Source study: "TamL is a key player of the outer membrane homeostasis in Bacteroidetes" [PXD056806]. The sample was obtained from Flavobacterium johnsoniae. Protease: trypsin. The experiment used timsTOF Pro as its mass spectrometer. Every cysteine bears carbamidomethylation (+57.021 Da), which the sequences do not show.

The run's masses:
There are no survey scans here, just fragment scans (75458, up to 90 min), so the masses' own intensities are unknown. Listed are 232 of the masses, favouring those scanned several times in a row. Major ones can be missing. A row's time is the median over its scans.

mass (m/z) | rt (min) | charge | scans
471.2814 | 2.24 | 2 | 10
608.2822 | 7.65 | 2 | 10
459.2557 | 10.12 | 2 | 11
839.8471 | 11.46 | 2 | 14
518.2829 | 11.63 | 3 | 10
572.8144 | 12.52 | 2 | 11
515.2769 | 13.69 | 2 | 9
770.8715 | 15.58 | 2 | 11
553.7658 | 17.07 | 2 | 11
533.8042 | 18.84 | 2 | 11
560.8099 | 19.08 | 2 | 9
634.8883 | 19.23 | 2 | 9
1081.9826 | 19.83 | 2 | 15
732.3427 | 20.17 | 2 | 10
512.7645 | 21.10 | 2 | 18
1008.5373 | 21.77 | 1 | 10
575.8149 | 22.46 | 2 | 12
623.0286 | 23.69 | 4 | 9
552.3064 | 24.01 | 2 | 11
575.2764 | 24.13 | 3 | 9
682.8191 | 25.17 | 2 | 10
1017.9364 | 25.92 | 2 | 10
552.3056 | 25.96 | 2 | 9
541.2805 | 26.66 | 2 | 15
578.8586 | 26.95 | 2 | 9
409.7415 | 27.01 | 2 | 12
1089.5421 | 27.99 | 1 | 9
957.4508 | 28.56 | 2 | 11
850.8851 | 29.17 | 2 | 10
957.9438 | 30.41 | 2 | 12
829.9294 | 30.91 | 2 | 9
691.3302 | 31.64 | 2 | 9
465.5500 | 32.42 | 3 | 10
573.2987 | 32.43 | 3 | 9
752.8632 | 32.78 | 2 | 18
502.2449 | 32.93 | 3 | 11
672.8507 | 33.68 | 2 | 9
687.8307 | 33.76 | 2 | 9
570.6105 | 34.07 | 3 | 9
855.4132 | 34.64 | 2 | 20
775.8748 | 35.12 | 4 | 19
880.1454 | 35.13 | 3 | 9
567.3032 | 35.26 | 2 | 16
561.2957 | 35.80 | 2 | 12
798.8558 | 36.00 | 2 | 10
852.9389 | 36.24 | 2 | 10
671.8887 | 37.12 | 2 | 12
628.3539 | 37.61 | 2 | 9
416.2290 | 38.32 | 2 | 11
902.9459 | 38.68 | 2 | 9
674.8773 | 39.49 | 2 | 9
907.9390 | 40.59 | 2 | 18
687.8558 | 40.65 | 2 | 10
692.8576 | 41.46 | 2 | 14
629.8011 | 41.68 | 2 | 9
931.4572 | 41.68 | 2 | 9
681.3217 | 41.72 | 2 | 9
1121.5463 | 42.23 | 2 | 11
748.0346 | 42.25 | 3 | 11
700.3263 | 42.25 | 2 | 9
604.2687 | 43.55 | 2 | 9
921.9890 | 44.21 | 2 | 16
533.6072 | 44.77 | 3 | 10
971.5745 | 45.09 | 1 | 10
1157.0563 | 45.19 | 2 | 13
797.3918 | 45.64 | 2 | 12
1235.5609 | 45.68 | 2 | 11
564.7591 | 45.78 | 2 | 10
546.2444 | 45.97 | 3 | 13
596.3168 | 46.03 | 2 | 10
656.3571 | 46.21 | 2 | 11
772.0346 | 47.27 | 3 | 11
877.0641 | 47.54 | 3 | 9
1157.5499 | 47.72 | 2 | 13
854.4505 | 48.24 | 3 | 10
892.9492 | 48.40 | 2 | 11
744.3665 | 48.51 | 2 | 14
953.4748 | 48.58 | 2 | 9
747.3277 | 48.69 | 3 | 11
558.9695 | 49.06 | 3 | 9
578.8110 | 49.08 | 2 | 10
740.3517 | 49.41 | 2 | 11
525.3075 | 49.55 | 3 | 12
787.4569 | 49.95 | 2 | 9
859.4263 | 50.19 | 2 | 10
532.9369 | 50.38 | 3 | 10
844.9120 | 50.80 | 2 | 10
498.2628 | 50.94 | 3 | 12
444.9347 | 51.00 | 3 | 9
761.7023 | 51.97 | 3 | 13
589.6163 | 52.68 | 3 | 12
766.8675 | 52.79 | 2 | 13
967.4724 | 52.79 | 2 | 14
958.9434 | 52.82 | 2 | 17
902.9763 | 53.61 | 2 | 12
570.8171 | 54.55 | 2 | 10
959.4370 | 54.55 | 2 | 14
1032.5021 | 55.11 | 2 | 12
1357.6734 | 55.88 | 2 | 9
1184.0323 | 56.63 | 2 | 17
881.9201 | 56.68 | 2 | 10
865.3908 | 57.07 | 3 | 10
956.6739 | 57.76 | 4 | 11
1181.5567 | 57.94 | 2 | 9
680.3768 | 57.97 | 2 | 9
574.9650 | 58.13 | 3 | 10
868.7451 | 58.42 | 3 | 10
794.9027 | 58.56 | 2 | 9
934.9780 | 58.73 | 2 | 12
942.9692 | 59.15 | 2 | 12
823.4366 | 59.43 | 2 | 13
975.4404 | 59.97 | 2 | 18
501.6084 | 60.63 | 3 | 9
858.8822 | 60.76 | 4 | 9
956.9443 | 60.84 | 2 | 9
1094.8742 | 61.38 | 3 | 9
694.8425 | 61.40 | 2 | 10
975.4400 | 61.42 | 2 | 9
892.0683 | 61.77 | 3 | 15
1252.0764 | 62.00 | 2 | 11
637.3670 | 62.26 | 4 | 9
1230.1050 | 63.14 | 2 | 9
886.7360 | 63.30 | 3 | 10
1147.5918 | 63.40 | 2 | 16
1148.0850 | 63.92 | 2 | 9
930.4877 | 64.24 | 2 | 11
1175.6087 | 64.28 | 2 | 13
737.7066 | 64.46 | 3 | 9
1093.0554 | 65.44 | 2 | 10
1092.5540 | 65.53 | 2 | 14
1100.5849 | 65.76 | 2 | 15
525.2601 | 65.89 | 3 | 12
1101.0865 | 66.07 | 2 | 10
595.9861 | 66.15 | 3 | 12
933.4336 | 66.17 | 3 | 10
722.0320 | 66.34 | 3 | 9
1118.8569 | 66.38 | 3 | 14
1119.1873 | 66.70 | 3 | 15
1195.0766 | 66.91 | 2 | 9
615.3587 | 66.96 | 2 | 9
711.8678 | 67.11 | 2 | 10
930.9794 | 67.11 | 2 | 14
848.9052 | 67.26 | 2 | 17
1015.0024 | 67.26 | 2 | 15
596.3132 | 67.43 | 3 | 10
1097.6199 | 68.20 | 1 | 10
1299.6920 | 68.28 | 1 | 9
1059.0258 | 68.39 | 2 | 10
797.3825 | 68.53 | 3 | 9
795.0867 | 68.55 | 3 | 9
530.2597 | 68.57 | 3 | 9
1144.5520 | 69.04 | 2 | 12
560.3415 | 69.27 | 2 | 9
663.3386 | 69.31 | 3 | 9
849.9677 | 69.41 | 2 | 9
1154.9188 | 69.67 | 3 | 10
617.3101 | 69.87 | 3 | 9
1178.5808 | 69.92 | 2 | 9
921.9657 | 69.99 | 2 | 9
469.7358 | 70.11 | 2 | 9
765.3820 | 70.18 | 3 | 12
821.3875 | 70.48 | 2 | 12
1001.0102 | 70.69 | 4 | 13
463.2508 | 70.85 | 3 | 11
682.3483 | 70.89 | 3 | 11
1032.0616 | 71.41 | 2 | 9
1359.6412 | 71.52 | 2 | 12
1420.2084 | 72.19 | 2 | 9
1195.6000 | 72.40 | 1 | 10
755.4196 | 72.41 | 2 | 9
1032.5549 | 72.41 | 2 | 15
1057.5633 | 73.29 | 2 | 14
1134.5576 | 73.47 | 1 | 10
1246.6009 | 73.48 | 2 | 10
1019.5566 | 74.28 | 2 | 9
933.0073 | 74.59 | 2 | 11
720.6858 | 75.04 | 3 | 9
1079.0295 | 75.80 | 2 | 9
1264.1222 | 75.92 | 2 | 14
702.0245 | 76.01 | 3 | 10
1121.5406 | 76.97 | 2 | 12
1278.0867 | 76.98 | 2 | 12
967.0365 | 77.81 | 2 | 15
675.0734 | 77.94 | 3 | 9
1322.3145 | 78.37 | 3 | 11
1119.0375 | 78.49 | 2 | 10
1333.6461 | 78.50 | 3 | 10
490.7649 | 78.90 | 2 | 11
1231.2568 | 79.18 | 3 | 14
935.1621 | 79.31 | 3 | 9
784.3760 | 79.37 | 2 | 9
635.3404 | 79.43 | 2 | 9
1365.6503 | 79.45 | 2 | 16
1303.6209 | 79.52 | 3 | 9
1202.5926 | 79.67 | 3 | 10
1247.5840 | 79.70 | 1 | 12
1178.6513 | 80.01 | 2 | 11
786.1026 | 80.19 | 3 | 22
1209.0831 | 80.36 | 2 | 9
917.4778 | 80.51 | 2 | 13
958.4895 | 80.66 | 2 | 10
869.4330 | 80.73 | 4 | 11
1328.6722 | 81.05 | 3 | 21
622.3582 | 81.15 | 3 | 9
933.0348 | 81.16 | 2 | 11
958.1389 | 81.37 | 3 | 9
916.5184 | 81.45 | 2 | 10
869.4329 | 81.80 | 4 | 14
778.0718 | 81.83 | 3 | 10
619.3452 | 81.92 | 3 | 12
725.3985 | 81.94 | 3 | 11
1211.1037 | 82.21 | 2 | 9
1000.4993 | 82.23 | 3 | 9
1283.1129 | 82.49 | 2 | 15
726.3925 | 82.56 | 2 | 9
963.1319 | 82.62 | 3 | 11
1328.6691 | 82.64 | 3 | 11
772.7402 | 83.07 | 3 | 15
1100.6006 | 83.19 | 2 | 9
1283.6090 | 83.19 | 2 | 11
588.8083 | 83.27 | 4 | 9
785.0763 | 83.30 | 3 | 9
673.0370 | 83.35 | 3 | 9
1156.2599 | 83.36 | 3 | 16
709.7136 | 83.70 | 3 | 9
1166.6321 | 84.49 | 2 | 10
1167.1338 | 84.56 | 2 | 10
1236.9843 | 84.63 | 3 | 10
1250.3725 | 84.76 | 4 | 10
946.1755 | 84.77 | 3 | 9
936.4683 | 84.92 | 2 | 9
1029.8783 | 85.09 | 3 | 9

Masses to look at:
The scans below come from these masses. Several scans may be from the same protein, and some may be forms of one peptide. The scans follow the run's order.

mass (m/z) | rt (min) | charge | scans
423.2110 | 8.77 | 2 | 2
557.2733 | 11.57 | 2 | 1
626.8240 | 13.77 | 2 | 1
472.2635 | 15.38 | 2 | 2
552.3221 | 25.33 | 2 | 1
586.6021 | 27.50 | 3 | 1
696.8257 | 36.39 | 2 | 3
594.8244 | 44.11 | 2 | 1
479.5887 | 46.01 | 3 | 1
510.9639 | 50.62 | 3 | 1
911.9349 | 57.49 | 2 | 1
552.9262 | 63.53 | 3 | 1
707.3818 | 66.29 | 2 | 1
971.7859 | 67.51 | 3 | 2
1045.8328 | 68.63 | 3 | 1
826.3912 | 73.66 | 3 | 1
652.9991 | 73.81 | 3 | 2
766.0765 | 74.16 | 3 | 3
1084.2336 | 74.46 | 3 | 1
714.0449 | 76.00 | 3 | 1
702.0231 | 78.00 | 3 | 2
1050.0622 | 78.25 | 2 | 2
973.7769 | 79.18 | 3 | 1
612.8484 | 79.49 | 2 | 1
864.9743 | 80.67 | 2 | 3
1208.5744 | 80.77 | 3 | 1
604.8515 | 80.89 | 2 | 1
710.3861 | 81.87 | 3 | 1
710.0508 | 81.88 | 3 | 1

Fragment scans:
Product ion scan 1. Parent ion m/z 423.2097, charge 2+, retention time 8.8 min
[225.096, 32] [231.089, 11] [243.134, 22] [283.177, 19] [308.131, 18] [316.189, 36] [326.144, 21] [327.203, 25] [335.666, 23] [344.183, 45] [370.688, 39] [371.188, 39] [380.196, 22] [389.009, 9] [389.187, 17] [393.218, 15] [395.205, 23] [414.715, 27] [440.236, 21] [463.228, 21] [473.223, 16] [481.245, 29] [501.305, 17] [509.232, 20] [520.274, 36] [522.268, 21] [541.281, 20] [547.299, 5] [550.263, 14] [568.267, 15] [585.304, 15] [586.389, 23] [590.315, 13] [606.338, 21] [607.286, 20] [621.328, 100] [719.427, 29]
Top hit: SHTLEMK (probable)
Fragment matches:
| m/z | ion |
|---|---|
| 520.274 | y_4 |
| 621.328 | y_5 |
| 225.096 | b_2 |
| 326.144 | b_3 |
| 568.267 | b_5 |
| 389.187 | y_3-H2O |
| 370.688 | y_6-H2O²⁺ |
| 308.131 | b_3-H2O |
| 550.263 | b_5-H2O |

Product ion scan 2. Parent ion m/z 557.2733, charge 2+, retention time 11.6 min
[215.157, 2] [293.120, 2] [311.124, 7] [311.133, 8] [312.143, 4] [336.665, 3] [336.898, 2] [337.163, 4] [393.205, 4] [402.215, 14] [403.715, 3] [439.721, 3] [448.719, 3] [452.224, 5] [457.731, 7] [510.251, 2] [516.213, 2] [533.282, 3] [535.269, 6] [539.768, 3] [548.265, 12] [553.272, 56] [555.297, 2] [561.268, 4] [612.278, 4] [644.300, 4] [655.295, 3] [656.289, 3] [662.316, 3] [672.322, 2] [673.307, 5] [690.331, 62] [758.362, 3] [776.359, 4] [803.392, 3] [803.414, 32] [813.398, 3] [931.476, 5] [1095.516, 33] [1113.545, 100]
Top hit: FYIESPAMR (outside chance)
Fragment matches:
| m/z | ion |
|---|---|
| 690.331 | y_6 |
| 803.414 | y_7 |
| 402.215 | y_7²⁺ |
| 553.272 | b_4 |
| 672.322 | y_6-H2O |
| 673.307 | y_6-NH3 |
| 336.665 | y_6-H2O²⁺ |
| 393.205 | y_7-H2O²⁺ |
| 535.269 | b_4-H2O |
| 548.265 | precursor-H2O²⁺ |
| 1113.545 | precursor |

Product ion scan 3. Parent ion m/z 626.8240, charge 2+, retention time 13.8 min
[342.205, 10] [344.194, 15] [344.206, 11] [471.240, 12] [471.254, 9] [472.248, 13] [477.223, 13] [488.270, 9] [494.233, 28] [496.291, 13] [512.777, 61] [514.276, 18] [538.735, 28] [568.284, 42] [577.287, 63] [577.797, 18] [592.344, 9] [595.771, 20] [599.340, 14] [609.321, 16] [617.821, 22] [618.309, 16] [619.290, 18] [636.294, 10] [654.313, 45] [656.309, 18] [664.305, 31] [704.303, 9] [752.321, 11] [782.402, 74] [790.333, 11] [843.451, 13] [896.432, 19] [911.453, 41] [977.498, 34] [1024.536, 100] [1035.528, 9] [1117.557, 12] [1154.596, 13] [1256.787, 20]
Top hit: VELEKNTYEK (secure)
Fragment matches:
| m/z | ion |
|---|---|
| 654.313 | y_5 |
| 782.402 | y_6 |
| 911.453 | y_7 |
| 1024.536 | y_8 |
| 512.777 | y_8²⁺ |
| 577.287 | y_9²⁺ |
| 342.205 | b_3 |
| 471.240 | b_4 |
| 599.340 | b_5 |
| 977.498 | b_8 |
| 636.294 | y_5-H2O |
| 568.284 | y_9-H2O²⁺ |
| 617.821 | precursor-H2O²⁺ |
| 618.309 | precursor-NH3²⁺ |
| 344.194 | internal KNT |

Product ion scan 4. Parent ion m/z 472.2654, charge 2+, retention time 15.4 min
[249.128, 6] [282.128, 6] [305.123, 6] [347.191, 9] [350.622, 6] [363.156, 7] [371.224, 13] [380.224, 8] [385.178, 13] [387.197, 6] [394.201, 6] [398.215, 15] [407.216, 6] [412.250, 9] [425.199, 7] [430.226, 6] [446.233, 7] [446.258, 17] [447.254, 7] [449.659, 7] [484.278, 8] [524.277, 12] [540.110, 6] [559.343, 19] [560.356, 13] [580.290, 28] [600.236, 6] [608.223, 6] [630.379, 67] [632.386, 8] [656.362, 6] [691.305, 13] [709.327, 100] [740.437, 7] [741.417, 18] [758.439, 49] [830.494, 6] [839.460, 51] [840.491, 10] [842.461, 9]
Top hit: NAQAIVEAK (secure)
Fragment matches:
| m/z | ion |
|---|---|
| 347.191 | y_3 |
| 446.258 | y_4 |
| 559.343 | y_5 |
| 630.379 | y_6 |
| 758.439 | y_7 |
| 385.178 | b_4 |
| 740.437 | y_7-H2O |
| 741.417 | y_7-NH3 |

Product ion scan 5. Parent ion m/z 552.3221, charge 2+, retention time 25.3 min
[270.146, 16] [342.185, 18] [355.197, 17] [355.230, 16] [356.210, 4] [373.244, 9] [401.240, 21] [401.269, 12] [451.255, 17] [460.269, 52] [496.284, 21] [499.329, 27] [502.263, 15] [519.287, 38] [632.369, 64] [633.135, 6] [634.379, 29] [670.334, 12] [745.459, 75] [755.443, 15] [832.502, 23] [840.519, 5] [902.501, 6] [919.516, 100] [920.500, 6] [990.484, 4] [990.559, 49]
Top hit: LASSLLESKR (secure)
Fragment matches:
| m/z | ion |
|---|---|
| 519.287 | y_4 |
| 632.369 | y_5 |
| 745.459 | y_6 |
| 832.502 | y_7 |
| 919.516 | y_8 |
| 460.269 | y_8²⁺ |
| 990.559 | y_9 |
| 502.263 | y_4-NH3 |
| 902.501 | y_8-NH3 |
| 451.255 | y_8-H2O²⁺ |
| 401.240 | internal SSLL |

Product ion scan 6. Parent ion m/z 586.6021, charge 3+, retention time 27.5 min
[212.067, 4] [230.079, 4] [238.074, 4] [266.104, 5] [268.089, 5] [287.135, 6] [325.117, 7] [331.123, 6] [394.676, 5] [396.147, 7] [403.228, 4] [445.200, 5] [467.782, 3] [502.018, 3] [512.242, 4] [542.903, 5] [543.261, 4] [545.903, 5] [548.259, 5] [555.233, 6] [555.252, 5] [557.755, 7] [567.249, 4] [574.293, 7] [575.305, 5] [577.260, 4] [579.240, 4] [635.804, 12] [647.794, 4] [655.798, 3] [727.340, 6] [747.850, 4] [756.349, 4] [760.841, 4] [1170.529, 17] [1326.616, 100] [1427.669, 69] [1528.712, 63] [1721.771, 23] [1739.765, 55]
Top hit: NESTGNNVNFELEYK (outside chance)
Fragment matches:
| m/z | ion |
|---|---|
| 1326.616 | y_11 |
| 1427.669 | y_12 |
| 331.123 | b_3 |

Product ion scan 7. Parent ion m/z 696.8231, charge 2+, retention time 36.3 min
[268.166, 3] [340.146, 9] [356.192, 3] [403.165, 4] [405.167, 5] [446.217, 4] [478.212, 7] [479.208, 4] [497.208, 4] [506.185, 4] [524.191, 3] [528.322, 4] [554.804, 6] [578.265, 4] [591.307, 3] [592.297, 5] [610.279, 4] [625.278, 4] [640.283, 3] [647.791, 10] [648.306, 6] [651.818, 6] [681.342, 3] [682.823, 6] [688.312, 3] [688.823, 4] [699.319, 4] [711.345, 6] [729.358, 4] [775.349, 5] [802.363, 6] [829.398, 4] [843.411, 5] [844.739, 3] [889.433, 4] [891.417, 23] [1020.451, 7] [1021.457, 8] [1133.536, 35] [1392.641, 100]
Top hit: VCLEYHIGNCK (secure)
Fragment matches:
| m/z | ion |
|---|---|
| 478.212 | y_4 |
| 891.417 | y_7 |
| 446.217 | y_7²⁺ |
| 1020.451 | y_8 |
| 1133.536 | y_9 |
| 802.363 | b_6 |
| 688.312 | precursor-NH3²⁺ |
| 1392.641 | precursor |
| 403.165 | internal CLE |
| 1021.457 | y_8+i |

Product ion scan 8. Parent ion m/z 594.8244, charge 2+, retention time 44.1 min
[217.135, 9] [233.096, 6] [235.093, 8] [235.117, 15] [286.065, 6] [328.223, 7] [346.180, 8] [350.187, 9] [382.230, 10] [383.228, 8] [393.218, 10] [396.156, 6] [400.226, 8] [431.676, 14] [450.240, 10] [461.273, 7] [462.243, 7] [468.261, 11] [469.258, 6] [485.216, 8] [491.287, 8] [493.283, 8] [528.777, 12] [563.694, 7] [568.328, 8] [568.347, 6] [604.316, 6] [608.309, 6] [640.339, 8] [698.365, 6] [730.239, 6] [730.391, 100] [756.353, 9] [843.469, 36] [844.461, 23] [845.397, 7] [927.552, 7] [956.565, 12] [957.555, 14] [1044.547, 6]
Top hit: TMILYVSPHK (probable)
Fragment matches:
| m/z | ion |
|---|---|
| 468.261 | y_4 |
| 730.391 | y_6 |
| 843.469 | y_7 |
| 956.565 | y_8 |
| 233.096 | b_2 |
| 346.180 | b_3 |
| 450.240 | y_4-H2O |
| 604.316 | b_5-H2O |

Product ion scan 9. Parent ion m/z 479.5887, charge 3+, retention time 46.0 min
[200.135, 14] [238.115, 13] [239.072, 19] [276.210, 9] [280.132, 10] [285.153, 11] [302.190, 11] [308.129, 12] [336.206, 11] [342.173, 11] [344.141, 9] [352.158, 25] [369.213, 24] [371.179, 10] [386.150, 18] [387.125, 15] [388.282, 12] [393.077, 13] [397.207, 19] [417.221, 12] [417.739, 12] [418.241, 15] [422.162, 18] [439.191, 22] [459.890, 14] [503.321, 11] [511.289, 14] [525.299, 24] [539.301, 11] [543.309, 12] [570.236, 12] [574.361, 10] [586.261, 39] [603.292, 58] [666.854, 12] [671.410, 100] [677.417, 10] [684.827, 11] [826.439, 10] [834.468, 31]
Top hit: NLNNFYPADIKK (probable)
Fragment matches:
| m/z | ion |
|---|---|
| 503.321 | y_4 |
| 574.361 | y_5 |
| 671.410 | y_6 |
| 336.206 | y_6²⁺ |
| 834.468 | y_7 |
| 417.739 | y_7²⁺ |
| 342.173 | b_3 |
| 603.292 | b_5 |
| 439.191 | b_4-NH3 |
| 586.261 | b_5-NH3 |
| 200.135 | a_2 |
| 397.207 | internal PADI |

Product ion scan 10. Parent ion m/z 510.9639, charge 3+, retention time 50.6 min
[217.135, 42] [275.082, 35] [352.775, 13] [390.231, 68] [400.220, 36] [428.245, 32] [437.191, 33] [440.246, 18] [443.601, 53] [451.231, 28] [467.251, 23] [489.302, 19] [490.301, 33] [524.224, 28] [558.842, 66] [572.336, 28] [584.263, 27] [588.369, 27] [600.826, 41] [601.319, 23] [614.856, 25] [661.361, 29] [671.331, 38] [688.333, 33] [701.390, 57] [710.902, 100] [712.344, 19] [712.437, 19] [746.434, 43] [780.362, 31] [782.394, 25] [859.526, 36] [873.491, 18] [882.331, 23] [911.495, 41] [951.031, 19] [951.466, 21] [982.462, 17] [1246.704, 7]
Top hit: LATEKEISAVVGVSK (probable)
Fragment matches:
| m/z | ion |
|---|---|
| 390.231 | y_4 |
| 489.302 | y_5 |
| 588.369 | y_6 |
| 746.434 | y_8 |
| 859.526 | y_9 |
| 558.842 | y_11²⁺ |

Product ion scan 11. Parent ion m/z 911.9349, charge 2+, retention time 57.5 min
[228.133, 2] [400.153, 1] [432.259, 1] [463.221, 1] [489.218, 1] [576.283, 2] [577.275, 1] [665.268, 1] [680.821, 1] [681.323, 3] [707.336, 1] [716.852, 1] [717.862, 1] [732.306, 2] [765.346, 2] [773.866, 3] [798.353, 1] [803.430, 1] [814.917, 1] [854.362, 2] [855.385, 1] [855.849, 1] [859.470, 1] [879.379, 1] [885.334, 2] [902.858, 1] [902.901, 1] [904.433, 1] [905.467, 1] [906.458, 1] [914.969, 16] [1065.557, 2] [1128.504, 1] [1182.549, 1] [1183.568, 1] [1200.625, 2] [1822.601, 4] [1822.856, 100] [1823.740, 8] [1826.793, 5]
Top hit: LYDACHFGGADLAIGSR (probable)
Fragment matches:
| m/z | ion |
|---|---|
| 432.259 | y_4 |
| 859.470 | y_9 |
| 1200.625 | y_12 |
| 680.821 | y_13²⁺ |
| 773.866 | y_15²⁺ |
| 855.385 | y_16²⁺ |
| 463.221 | b_4 |
| 1183.568 | y_12-NH3 |
| 707.336 | y_14-H2O²⁺ |
| 765.346 | y_15-NH3²⁺ |
| 1822.856 | precursor |

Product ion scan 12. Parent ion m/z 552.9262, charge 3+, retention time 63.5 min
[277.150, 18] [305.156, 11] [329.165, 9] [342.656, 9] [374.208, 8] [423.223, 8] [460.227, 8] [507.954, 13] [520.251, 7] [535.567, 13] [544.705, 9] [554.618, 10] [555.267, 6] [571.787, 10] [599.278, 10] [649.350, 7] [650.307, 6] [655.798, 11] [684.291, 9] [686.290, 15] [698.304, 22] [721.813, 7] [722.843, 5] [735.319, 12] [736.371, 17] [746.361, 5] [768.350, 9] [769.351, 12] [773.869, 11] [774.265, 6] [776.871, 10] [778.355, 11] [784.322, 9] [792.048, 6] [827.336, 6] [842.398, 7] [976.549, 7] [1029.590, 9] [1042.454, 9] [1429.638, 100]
Top hit: NLTMREDLMCFAR (probable)
Fragment matches:
| m/z | ion |
|---|---|
| 684.291 | y_5 |
| 342.656 | y_5²⁺ |
| 599.278 | y_9²⁺ |
| 1429.638 | y_11 |
| 460.227 | b_4 |
| 655.798 | y_10-H2O²⁺ |
| 842.398 | b_7-H2O |

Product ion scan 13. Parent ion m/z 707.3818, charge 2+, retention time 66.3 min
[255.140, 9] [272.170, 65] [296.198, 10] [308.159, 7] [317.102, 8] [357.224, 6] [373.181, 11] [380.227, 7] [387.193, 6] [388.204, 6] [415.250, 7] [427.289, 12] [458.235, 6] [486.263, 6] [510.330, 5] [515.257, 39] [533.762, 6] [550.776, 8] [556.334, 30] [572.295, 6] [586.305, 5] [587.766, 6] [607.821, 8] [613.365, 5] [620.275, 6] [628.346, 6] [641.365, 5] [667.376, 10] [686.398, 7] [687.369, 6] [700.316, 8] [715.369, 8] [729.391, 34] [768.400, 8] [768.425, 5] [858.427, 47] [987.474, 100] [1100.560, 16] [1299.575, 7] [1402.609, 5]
Top hit: LSLLEETIQDPR (secure)
Fragment matches:
| m/z | ion |
|---|---|
| 272.170 | y_2 |
| 387.193 | y_3 |
| 515.257 | y_4 |
| 628.346 | y_5 |
| 729.391 | y_6 |
| 858.427 | y_7 |
| 987.474 | y_8 |
| 1100.560 | y_9 |
| 550.776 | y_9²⁺ |
| 427.289 | b_4 |
| 556.334 | b_5 |
| 296.198 | b_3-H2O |
| 667.376 | b_6-H2O |
| 768.425 | b_7-H2O |

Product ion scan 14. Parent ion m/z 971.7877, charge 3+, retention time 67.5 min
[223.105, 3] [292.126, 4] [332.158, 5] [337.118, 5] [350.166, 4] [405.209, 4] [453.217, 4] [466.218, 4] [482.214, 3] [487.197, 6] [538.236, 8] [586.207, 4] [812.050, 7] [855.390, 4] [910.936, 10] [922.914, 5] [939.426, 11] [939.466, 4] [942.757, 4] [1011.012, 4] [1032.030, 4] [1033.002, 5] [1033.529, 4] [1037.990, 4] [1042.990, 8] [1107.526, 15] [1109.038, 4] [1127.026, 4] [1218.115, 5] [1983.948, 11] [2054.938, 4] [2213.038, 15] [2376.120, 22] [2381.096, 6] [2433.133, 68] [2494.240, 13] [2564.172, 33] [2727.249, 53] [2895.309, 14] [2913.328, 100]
Top hit: VSYMGYQTYYEEYKGLTENKDFGK (probable)
Fragment matches:
| m/z | ion |
|---|---|
| 910.936 | y_15²⁺ |
| 1983.948 | y_16 |
| 1042.990 | y_17²⁺ |
| 2213.038 | y_18 |
| 2376.120 | y_19 |
| 2433.133 | y_20 |
| 2564.172 | y_21 |
| 855.390 | y_21³⁺ |
| 2727.249 | y_22 |
| 350.166 | b_3 |
| 538.236 | b_5 |
| 1033.529 | y_9-H2O |
| 332.158 | b_3-H2O |
| 922.914 | b_15-H2O²⁺ |
| 2913.328 | precursor |

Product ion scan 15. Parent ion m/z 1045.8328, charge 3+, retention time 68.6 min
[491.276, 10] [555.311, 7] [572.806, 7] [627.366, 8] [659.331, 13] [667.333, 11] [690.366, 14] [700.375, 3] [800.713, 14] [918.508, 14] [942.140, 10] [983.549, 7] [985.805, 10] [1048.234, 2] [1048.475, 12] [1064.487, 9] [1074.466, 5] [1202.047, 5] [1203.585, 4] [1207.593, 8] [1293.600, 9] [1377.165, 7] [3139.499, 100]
Top hit: LAEAGLYAYNHNLDTSEEYYKDVISTR (uncertain)
Fragment matches:
| m/z | ion |
|---|---|
| 690.366 | y_6 |
| 491.276 | y_8²⁺ |
| 572.806 | y_9²⁺ |
| 555.311 | b_6 |
| 1203.585 | b_11 |
| 700.375 | b_7-H2O |

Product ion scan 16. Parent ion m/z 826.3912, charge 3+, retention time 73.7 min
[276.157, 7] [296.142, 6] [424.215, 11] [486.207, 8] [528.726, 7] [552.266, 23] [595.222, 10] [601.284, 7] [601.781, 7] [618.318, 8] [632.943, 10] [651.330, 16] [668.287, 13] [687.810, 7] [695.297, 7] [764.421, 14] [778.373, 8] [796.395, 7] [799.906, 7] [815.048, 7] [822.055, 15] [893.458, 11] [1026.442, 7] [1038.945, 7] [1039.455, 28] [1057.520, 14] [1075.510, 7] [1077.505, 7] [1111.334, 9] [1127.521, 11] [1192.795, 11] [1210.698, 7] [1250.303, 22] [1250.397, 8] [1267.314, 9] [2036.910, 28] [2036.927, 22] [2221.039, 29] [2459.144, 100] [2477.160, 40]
Top hit: QQALENDEKYMAYEIVEFEK (probable)
Fragment matches:
| m/z | ion |
|---|---|
| 276.157 | y_2 |
| 552.266 | y_4 |
| 651.330 | y_5 |
| 764.421 | y_6 |
| 893.458 | y_7 |
| 2036.910 | y_16 |
| 1075.510 | y_17²⁺ |
| 2221.039 | y_18 |
| 424.215 | b_4-NH3 |
| 1039.455 | b_9-NH3 |
| 601.284 | b_10-H2O²⁺ |
| 601.781 | b_10-NH3²⁺ |
| 2036.927 | b_17-H2O |
| 2477.160 | precursor |

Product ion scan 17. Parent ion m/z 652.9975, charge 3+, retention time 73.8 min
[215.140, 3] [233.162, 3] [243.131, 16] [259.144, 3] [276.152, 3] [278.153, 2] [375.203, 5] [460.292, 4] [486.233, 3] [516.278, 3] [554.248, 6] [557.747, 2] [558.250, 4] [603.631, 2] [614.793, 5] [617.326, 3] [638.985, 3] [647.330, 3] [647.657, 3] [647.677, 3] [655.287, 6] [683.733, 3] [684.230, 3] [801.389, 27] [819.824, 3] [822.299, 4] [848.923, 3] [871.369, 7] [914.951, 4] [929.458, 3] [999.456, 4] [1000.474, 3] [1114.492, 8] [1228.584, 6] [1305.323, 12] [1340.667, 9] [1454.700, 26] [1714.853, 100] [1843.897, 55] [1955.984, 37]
Top hit: IELFNILDKSETYDEK (secure)
Fragment matches:
| m/z | ion |
|---|---|
| 276.152 | y_2 |
| 554.248 | y_4 |
| 655.287 | y_5 |
| 871.369 | y_7 |
| 999.456 | y_8 |
| 1114.492 | y_9 |
| 557.747 | y_9²⁺ |
| 1340.667 | y_11 |
| 1454.700 | y_12 |
| 801.389 | y_13²⁺ |
| 1714.853 | y_14 |
| 1843.897 | y_15 |
| 243.131 | b_2 |
| 617.326 | b_5 |
| 848.923 | y_14-H2O²⁺ |
| 215.140 | a_2 |
| 647.330 | precursor-NH3³⁺ |
| 375.203 | internal LFN |

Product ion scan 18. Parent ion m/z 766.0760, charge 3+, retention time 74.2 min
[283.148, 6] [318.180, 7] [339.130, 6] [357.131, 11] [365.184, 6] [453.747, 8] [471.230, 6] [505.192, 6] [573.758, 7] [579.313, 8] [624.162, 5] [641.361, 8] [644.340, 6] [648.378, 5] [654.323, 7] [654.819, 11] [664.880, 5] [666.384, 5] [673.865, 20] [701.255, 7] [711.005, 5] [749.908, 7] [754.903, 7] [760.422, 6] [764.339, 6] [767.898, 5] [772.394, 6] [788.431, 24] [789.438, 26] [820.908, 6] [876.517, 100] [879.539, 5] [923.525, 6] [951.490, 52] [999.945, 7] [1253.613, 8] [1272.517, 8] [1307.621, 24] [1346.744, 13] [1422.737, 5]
Top hit: RLEELFYPGDSIPLYLDKK (probable)
Fragment matches:
| m/z | ion |
|---|---|
| 666.384 | y_5 |
| 876.517 | y_7 |
| 754.903 | y_13²⁺ |
| 641.361 | b_5 |
| 788.431 | b_6 |
| 951.490 | b_7 |
| 1307.621 | b_11 |
| 654.323 | b_11²⁺ |
| 648.378 | y_5-H2O |
| 654.819 | b_11²⁺+i |

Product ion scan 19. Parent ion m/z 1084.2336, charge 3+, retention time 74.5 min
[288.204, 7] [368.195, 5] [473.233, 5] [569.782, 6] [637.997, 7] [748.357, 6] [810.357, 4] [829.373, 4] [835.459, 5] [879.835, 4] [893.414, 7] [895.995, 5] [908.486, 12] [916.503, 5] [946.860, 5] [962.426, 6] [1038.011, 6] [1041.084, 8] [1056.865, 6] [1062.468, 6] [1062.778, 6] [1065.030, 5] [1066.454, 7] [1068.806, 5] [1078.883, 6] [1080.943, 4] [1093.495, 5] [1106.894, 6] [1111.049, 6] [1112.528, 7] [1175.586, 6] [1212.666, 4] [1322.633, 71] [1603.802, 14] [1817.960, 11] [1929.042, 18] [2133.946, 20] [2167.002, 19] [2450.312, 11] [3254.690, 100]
Top hit: AGASSVSELCIVGKPVIFIPSPNVAEDHQTK (uncertain)
Fragment matches:
| m/z | ion |
|---|---|
| 569.782 | y_10²⁺ |
| 1322.633 | y_12 |
| 473.233 | b_6 |
| 962.426 | b_10 |
| 908.486 | b_18²⁺ |
| 1929.042 | b_19 |

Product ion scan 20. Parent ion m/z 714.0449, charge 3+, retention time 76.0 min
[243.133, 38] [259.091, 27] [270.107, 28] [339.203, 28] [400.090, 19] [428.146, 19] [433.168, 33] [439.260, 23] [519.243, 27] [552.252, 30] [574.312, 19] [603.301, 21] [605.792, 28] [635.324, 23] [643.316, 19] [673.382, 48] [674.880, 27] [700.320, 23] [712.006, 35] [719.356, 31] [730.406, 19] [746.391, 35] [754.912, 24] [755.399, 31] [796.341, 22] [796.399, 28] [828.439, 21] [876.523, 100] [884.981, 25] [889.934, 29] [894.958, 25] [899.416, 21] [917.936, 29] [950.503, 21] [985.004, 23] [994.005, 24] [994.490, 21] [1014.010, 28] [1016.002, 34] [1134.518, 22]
Top hit: LEELFYPGDSIPLYLDKK (probable)
Fragment matches:
| m/z | ion |
|---|---|
| 876.523 | y_7 |
| 673.382 | y_12²⁺ |
| 754.912 | y_13²⁺ |
| 828.439 | y_14²⁺ |
| 884.981 | y_15²⁺ |
| 1014.010 | y_17²⁺ |
| 243.133 | b_2 |
| 746.391 | y_13-NH3²⁺ |
| 270.107 | internal PGD |
| 519.243 | internal EELF |

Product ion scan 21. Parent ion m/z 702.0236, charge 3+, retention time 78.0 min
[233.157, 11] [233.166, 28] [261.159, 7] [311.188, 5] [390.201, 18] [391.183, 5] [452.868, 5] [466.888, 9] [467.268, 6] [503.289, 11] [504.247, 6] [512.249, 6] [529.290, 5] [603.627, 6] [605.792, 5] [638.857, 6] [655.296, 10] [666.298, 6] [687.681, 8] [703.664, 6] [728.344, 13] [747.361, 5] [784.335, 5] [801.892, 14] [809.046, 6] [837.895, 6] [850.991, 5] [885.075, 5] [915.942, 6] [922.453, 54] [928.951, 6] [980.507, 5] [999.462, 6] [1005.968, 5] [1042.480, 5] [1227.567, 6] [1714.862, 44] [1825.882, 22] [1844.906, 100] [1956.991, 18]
Against scan 17, the neutral mass is about 147.08 Da heavier. The peaks in common include scan 17's y_5, y_8 and y_14. Shifted by that mass: that scan's b_2 to 390.201 (b_3 here).
Top hit: FIELFNILDKSETYDEK (secure)
Fragment matches:
| m/z | ion |
|---|---|
| 391.183 | y_3 |
| 655.296 | y_5 |
| 784.335 | y_6 |
| 999.462 | y_8 |
| 1227.567 | y_10 |
| 1714.862 | y_14 |
| 922.453 | y_15²⁺ |
| 1956.991 | y_16 |
| 261.159 | b_2 |
| 390.201 | b_3 |
| 503.289 | b_4 |
| 1825.882 | y_15-H2O |
| 747.361 | b_6-NH3 |
| 233.166 | a_2 |
| 504.247 | internal ELFN |

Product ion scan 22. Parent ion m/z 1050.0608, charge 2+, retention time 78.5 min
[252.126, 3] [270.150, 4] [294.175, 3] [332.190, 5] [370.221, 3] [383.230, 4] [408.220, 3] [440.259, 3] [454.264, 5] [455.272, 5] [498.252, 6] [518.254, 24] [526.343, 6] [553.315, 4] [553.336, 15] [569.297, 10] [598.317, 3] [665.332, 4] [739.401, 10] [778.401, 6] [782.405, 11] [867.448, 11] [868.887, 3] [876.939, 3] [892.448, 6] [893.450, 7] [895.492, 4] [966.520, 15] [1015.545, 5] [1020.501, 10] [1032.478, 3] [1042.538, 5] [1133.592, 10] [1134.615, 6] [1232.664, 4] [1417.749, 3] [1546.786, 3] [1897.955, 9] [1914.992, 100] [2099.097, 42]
Top hit: AIPTAVEGQVLQNFLDANAK (secure)
Fragment matches:
| m/z | ion |
|---|---|
| 332.190 | y_3 |
| 518.254 | y_5 |
| 778.401 | y_7 |
| 892.448 | y_8 |
| 1020.501 | y_9 |
| 1133.592 | y_10 |
| 1232.664 | y_11 |
| 1417.749 | y_13 |
| 1546.786 | y_14 |
| 1914.992 | y_18 |
| 383.230 | b_4 |
| 454.264 | b_5 |
| 553.336 | b_6 |
| 739.401 | b_8 |
| 867.448 | b_9 |
| 966.520 | b_10 |
| 1897.955 | y_18-NH3 |
| 2099.097 | precursor |
| 498.252 | internal PTAVE |

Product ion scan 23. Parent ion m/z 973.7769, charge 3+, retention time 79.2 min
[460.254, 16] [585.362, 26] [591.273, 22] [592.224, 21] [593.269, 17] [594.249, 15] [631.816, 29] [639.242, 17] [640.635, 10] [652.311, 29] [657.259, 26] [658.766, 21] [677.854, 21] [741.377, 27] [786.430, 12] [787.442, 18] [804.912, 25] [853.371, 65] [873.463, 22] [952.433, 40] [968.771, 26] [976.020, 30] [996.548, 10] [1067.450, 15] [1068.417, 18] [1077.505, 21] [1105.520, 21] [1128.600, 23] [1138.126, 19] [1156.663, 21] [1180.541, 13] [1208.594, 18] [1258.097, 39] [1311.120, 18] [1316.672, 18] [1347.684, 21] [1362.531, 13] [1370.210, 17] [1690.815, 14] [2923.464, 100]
Top hit: ISLLASSNNINSTGFSMDDVFDNMGGGR (probable)
Fragment matches:
| m/z | ion |
|---|---|
| 591.273 | y_6 |
| 853.371 | y_8 |
| 952.433 | y_9 |
| 1067.450 | y_10 |
| 657.259 | y_12²⁺ |
| 585.362 | b_6 |
| 786.430 | b_8 |
| 996.548 | b_10-NH3 |

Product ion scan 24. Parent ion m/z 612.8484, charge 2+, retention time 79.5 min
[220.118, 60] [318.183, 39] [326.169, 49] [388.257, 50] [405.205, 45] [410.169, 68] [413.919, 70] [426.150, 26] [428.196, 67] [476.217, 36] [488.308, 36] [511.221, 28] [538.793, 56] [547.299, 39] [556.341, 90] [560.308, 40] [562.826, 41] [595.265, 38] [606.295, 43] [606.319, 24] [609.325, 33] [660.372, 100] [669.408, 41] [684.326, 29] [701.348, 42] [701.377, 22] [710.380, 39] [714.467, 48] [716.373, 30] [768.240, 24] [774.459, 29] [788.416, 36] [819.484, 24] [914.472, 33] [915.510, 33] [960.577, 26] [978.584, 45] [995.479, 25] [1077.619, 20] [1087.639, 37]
Top hit: M[+15.9949]VYTILDLIK (probable)
Fragment matches:
| m/z | ion |
|---|---|
| 488.308 | y_4 |
| 714.467 | y_6 |
| 978.584 | y_8 |
| 410.169 | b_3 |
| 511.221 | b_4 |
| 960.577 | y_8-H2O |
| 560.308 | b_5-CH4SO |
| 606.295 | b_5-H2O |
| 788.416 | b_7-CH4SO |

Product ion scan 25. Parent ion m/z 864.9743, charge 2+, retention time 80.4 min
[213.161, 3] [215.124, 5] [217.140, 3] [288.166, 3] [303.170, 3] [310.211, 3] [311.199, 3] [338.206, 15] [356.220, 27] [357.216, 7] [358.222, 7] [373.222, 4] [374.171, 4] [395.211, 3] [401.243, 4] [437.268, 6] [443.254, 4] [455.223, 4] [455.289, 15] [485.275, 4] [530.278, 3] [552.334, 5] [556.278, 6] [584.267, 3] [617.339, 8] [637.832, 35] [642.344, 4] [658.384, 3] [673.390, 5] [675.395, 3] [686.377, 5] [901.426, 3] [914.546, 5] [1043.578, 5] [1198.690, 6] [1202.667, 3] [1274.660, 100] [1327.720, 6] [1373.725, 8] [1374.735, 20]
Top hit: EIIVPFEIDLGENIK (probable)
Fragment matches:
| m/z | ion |
|---|---|
| 673.390 | y_6 |
| 1274.660 | y_11 |
| 637.832 | y_11²⁺ |
| 1373.725 | y_12 |
| 356.220 | b_3 |
| 455.289 | b_4 |
| 552.334 | b_5 |
| 357.216 | y_3-NH3 |
| 485.275 | y_4-H2O |
| 338.206 | b_3-H2O |
| 437.268 | b_4-H2O |
| 213.161 | internal IV |
| 310.211 | internal IVP |
| 374.171 | internal PFE |

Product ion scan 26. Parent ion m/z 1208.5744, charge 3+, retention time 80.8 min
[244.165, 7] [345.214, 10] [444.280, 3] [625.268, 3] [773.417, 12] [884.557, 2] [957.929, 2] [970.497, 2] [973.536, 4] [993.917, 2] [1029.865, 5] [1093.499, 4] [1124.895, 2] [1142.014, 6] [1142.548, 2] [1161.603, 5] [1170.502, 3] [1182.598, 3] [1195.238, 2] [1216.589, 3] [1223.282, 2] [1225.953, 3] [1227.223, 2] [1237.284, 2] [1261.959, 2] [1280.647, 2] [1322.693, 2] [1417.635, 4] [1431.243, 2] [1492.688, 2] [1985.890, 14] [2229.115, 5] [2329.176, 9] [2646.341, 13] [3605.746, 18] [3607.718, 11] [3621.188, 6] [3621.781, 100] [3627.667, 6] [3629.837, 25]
Top hit: TFNFDPDTQEYTDLNLALSNYTSSIQNSVTPK (probable)
Fragment matches:
| m/z | ion |
|---|---|
| 244.165 | y_2 |
| 345.214 | y_3 |
| 444.280 | y_4 |
| 773.417 | y_7 |
| 973.536 | y_9 |
| 1161.603 | y_11 |
| 625.268 | b_5 |
| 1985.890 | b_17 |

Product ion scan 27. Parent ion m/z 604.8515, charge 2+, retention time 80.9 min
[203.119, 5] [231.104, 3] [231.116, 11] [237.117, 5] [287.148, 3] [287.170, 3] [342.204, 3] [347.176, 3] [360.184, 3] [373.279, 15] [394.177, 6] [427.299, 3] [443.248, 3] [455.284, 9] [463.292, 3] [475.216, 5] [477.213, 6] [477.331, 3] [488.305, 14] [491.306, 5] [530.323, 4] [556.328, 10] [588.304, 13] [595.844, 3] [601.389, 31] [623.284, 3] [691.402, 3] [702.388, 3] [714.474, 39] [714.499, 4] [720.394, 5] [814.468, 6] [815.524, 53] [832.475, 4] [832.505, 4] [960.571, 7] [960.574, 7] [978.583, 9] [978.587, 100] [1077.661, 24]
Relative to scan 24, the neutral mass is about 15.99 Da lighter. Shared peaks include scan 24's y_4, y_6 and y_8. Moved by the same mass: that scan's b_3 to 394.177.
Top hit: MVYTILDLIK (secure)
Fragment matches:
| m/z | ion |
|---|---|
| 373.279 | y_3 |
| 488.305 | y_4 |
| 601.389 | y_5 |
| 714.474 | y_6 |
| 815.524 | y_7 |
| 978.587 | y_8 |
| 1077.661 | y_9 |
| 231.116 | b_2 |
| 394.177 | b_3 |
| 960.574 | y_8-H2O |
| 530.323 | y_9-H2O²⁺ |
| 477.213 | b_4-H2O |
| 203.119 | a_2 |
| 595.844 | precursor-H2O²⁺ |
| 342.204 | internal ILD |
| 443.248 | internal TILD |
| 455.284 | internal ILDL |

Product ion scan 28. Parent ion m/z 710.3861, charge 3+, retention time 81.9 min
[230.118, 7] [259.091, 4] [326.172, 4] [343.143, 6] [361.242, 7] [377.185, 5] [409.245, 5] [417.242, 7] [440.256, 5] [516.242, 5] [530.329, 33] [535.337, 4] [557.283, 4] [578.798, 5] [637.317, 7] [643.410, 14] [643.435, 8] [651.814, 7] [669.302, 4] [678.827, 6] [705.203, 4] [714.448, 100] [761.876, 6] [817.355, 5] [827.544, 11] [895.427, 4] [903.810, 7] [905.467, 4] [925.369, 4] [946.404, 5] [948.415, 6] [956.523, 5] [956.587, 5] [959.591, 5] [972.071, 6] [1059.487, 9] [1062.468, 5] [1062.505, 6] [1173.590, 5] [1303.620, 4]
Top hit: KLDESDEELLELAIIELR selected as M+1 (secure)
Fragment matches:
| m/z | ion |
|---|---|
| 417.242 | y_3 |
| 530.329 | y_4 |
| 643.410 | y_5 |
| 714.448 | y_6 |
| 827.544 | y_7 |
| 956.587 | y_8 |
| 535.337 | y_9²⁺ |
| 817.355 | b_7 |
| 946.404 | b_8 |
| 1059.487 | b_9 |
| 259.091 | internal EE |

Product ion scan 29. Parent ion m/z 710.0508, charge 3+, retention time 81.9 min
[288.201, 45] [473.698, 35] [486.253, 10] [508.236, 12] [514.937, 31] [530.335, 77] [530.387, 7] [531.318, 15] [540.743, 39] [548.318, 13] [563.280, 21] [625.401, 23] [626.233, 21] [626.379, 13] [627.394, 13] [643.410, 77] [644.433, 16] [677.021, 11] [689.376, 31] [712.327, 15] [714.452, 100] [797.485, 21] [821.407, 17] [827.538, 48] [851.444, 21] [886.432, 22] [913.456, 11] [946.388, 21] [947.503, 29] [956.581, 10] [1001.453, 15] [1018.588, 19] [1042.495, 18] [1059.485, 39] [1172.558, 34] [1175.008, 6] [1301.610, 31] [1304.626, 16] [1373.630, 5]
Top hit: KLDESDEELLELAIIELR (secure)
Fragment matches:
| m/z | ion |
|---|---|
| 288.201 | y_2 |
| 530.335 | y_4 |
| 643.410 | y_5 |
| 714.452 | y_6 |
| 827.538 | y_7 |
| 956.581 | y_8 |
| 486.253 | b_4 |
| 946.388 | b_8 |
| 473.698 | b_8²⁺ |
| 1059.485 | b_9 |
| 1172.558 | b_10 |
| 1301.610 | b_11 |
| 625.401 | y_5-H2O |
| 626.379 | y_5-NH3 |

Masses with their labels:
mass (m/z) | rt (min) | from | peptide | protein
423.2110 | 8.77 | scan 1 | SHTLEMK | uvrC
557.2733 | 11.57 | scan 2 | FYIESPAMR (only a guess) | DNA-directed DNA polymerase (A0A1M5QTB9), if the peptide is right
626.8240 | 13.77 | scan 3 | VELEKNTYEK | Uncharacterized protein (A0A1M5SST7)
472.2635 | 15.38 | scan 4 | NAQAIVEAK | murG
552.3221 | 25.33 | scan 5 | LASSLLESKR | murG
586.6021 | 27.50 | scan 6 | NESTGNNVNFELEYK (only a guess) | Outer membrane receptor proteins, mostly Fe transport (A0A1M5UEQ7), if the peptide is right
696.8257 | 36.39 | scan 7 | VCLEYHIGNCK | uvrC
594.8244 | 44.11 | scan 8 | TMILYVSPHK | rsmI
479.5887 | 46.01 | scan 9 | NLNNFYPADIKK | Uncharacterized protein (A0A1M5SST7)
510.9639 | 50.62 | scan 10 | LATEKEISAVVGVSK | uvrC
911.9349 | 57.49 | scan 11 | LYDACHFGGADLAIGSR | Dolichol-phosphate mannosyltransferase (A0A1M5TCZ8)
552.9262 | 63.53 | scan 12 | NLTMREDLMCFAR | Uncharacterized protein (A0A1M5SST7)
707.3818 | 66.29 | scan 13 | LSLLEETIQDPR | Uncharacterized protein (A0A1M5SST7)
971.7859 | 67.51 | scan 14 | VSYMGYQTYYEEYKGLTENKDFGK | Outer membrane receptor proteins, mostly Fe transport (A0A1M5UEQ7)
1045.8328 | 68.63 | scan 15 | LAEAGLYAYNHNLDTSEEYYKDVISTR (uncertain) | bioB, if the peptide is right
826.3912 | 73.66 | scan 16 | QQALENDEKYMAYEIVEFEK | Uncharacterized protein (A0A1M5SST7)
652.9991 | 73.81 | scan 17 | IELFNILDKSETYDEK | Uncharacterized protein (A0A1M5SST7)
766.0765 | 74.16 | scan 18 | RLEELFYPGDSIPLYLDKK | uvrC
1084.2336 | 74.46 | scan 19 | AGASSVSELCIVGKPVIFIPSPNVAEDHQTK (uncertain) | murG, if the peptide is right
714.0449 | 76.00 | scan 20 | LEELFYPGDSIPLYLDKK | uvrC
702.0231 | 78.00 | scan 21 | FIELFNILDKSETYDEK | Uncharacterized protein (A0A1M5SST7)
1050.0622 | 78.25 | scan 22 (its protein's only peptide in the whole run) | AIPTAVEGQVLQNFLDANAK | Uncharacterized protein (A0A1M6TSQ5) (rests on one peptide)
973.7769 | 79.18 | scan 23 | ISLLASSNNINSTGFSMDDVFDNMGGGR | Outer membrane receptor proteins, mostly Fe transport (A0A1M5UEQ7)
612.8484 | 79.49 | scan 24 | M[+15.9949]VYTILDLIK | uvrC
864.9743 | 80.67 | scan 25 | EIIVPFEIDLGENIK | uvrC
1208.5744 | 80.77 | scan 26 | TFNFDPDTQEYTDLNLALSNYTSSIQNSVTPK | Outer membrane receptor proteins, mostly Fe transport (A0A1M5UEQ7)
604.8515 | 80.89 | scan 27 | MVYTILDLIK | uvrC
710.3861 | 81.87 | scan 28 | KLDESDEELLELAIIELR selected as M+1 | uvrC
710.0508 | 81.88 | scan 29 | KLDESDEELLELAIIELR | uvrC

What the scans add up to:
- Scans 1, 7, 10, 18, 20, 24, 25, 27, 28 and 29: 8 peptides of UvrABC system protein C (uvrC, A5FM03). These scans cover residues 136-145, 169-179, 283-289, 291-308, 317-331, 493-511 and 572-586 of its 597 residues.
- Scans 3, 9, 12, 13, 16, 17 and 21: 7 peptides of Uncharacterized protein (SAMN05444388_110120, A0A1M5SST7). These scans cover residues 39-55, 124-143, 294-305, 392-404, 450-461 and 471-480 of its 514 residues.
- Scans 4 and 5: 2 peptides of UDP-N-acetylglucosamine--N-acetylmuramyl-(pentapeptide) pyrophosphoryl-undecaprenol N-acetylglucosamine transferase (murG, A5FIY3). These scans cover residues 80-89 and 298-306 of its 361 residues. Scan 19 may belong here too.
- Scans 14, 23 and 26: 3 peptides of Outer membrane receptor proteins, mostly Fe transport (SAMN05444388_113112, A0A1M5UEQ7). These scans cover residues 81-104, 268-295 and 533-564 of its 920 residues. Scan 6 may belong here too.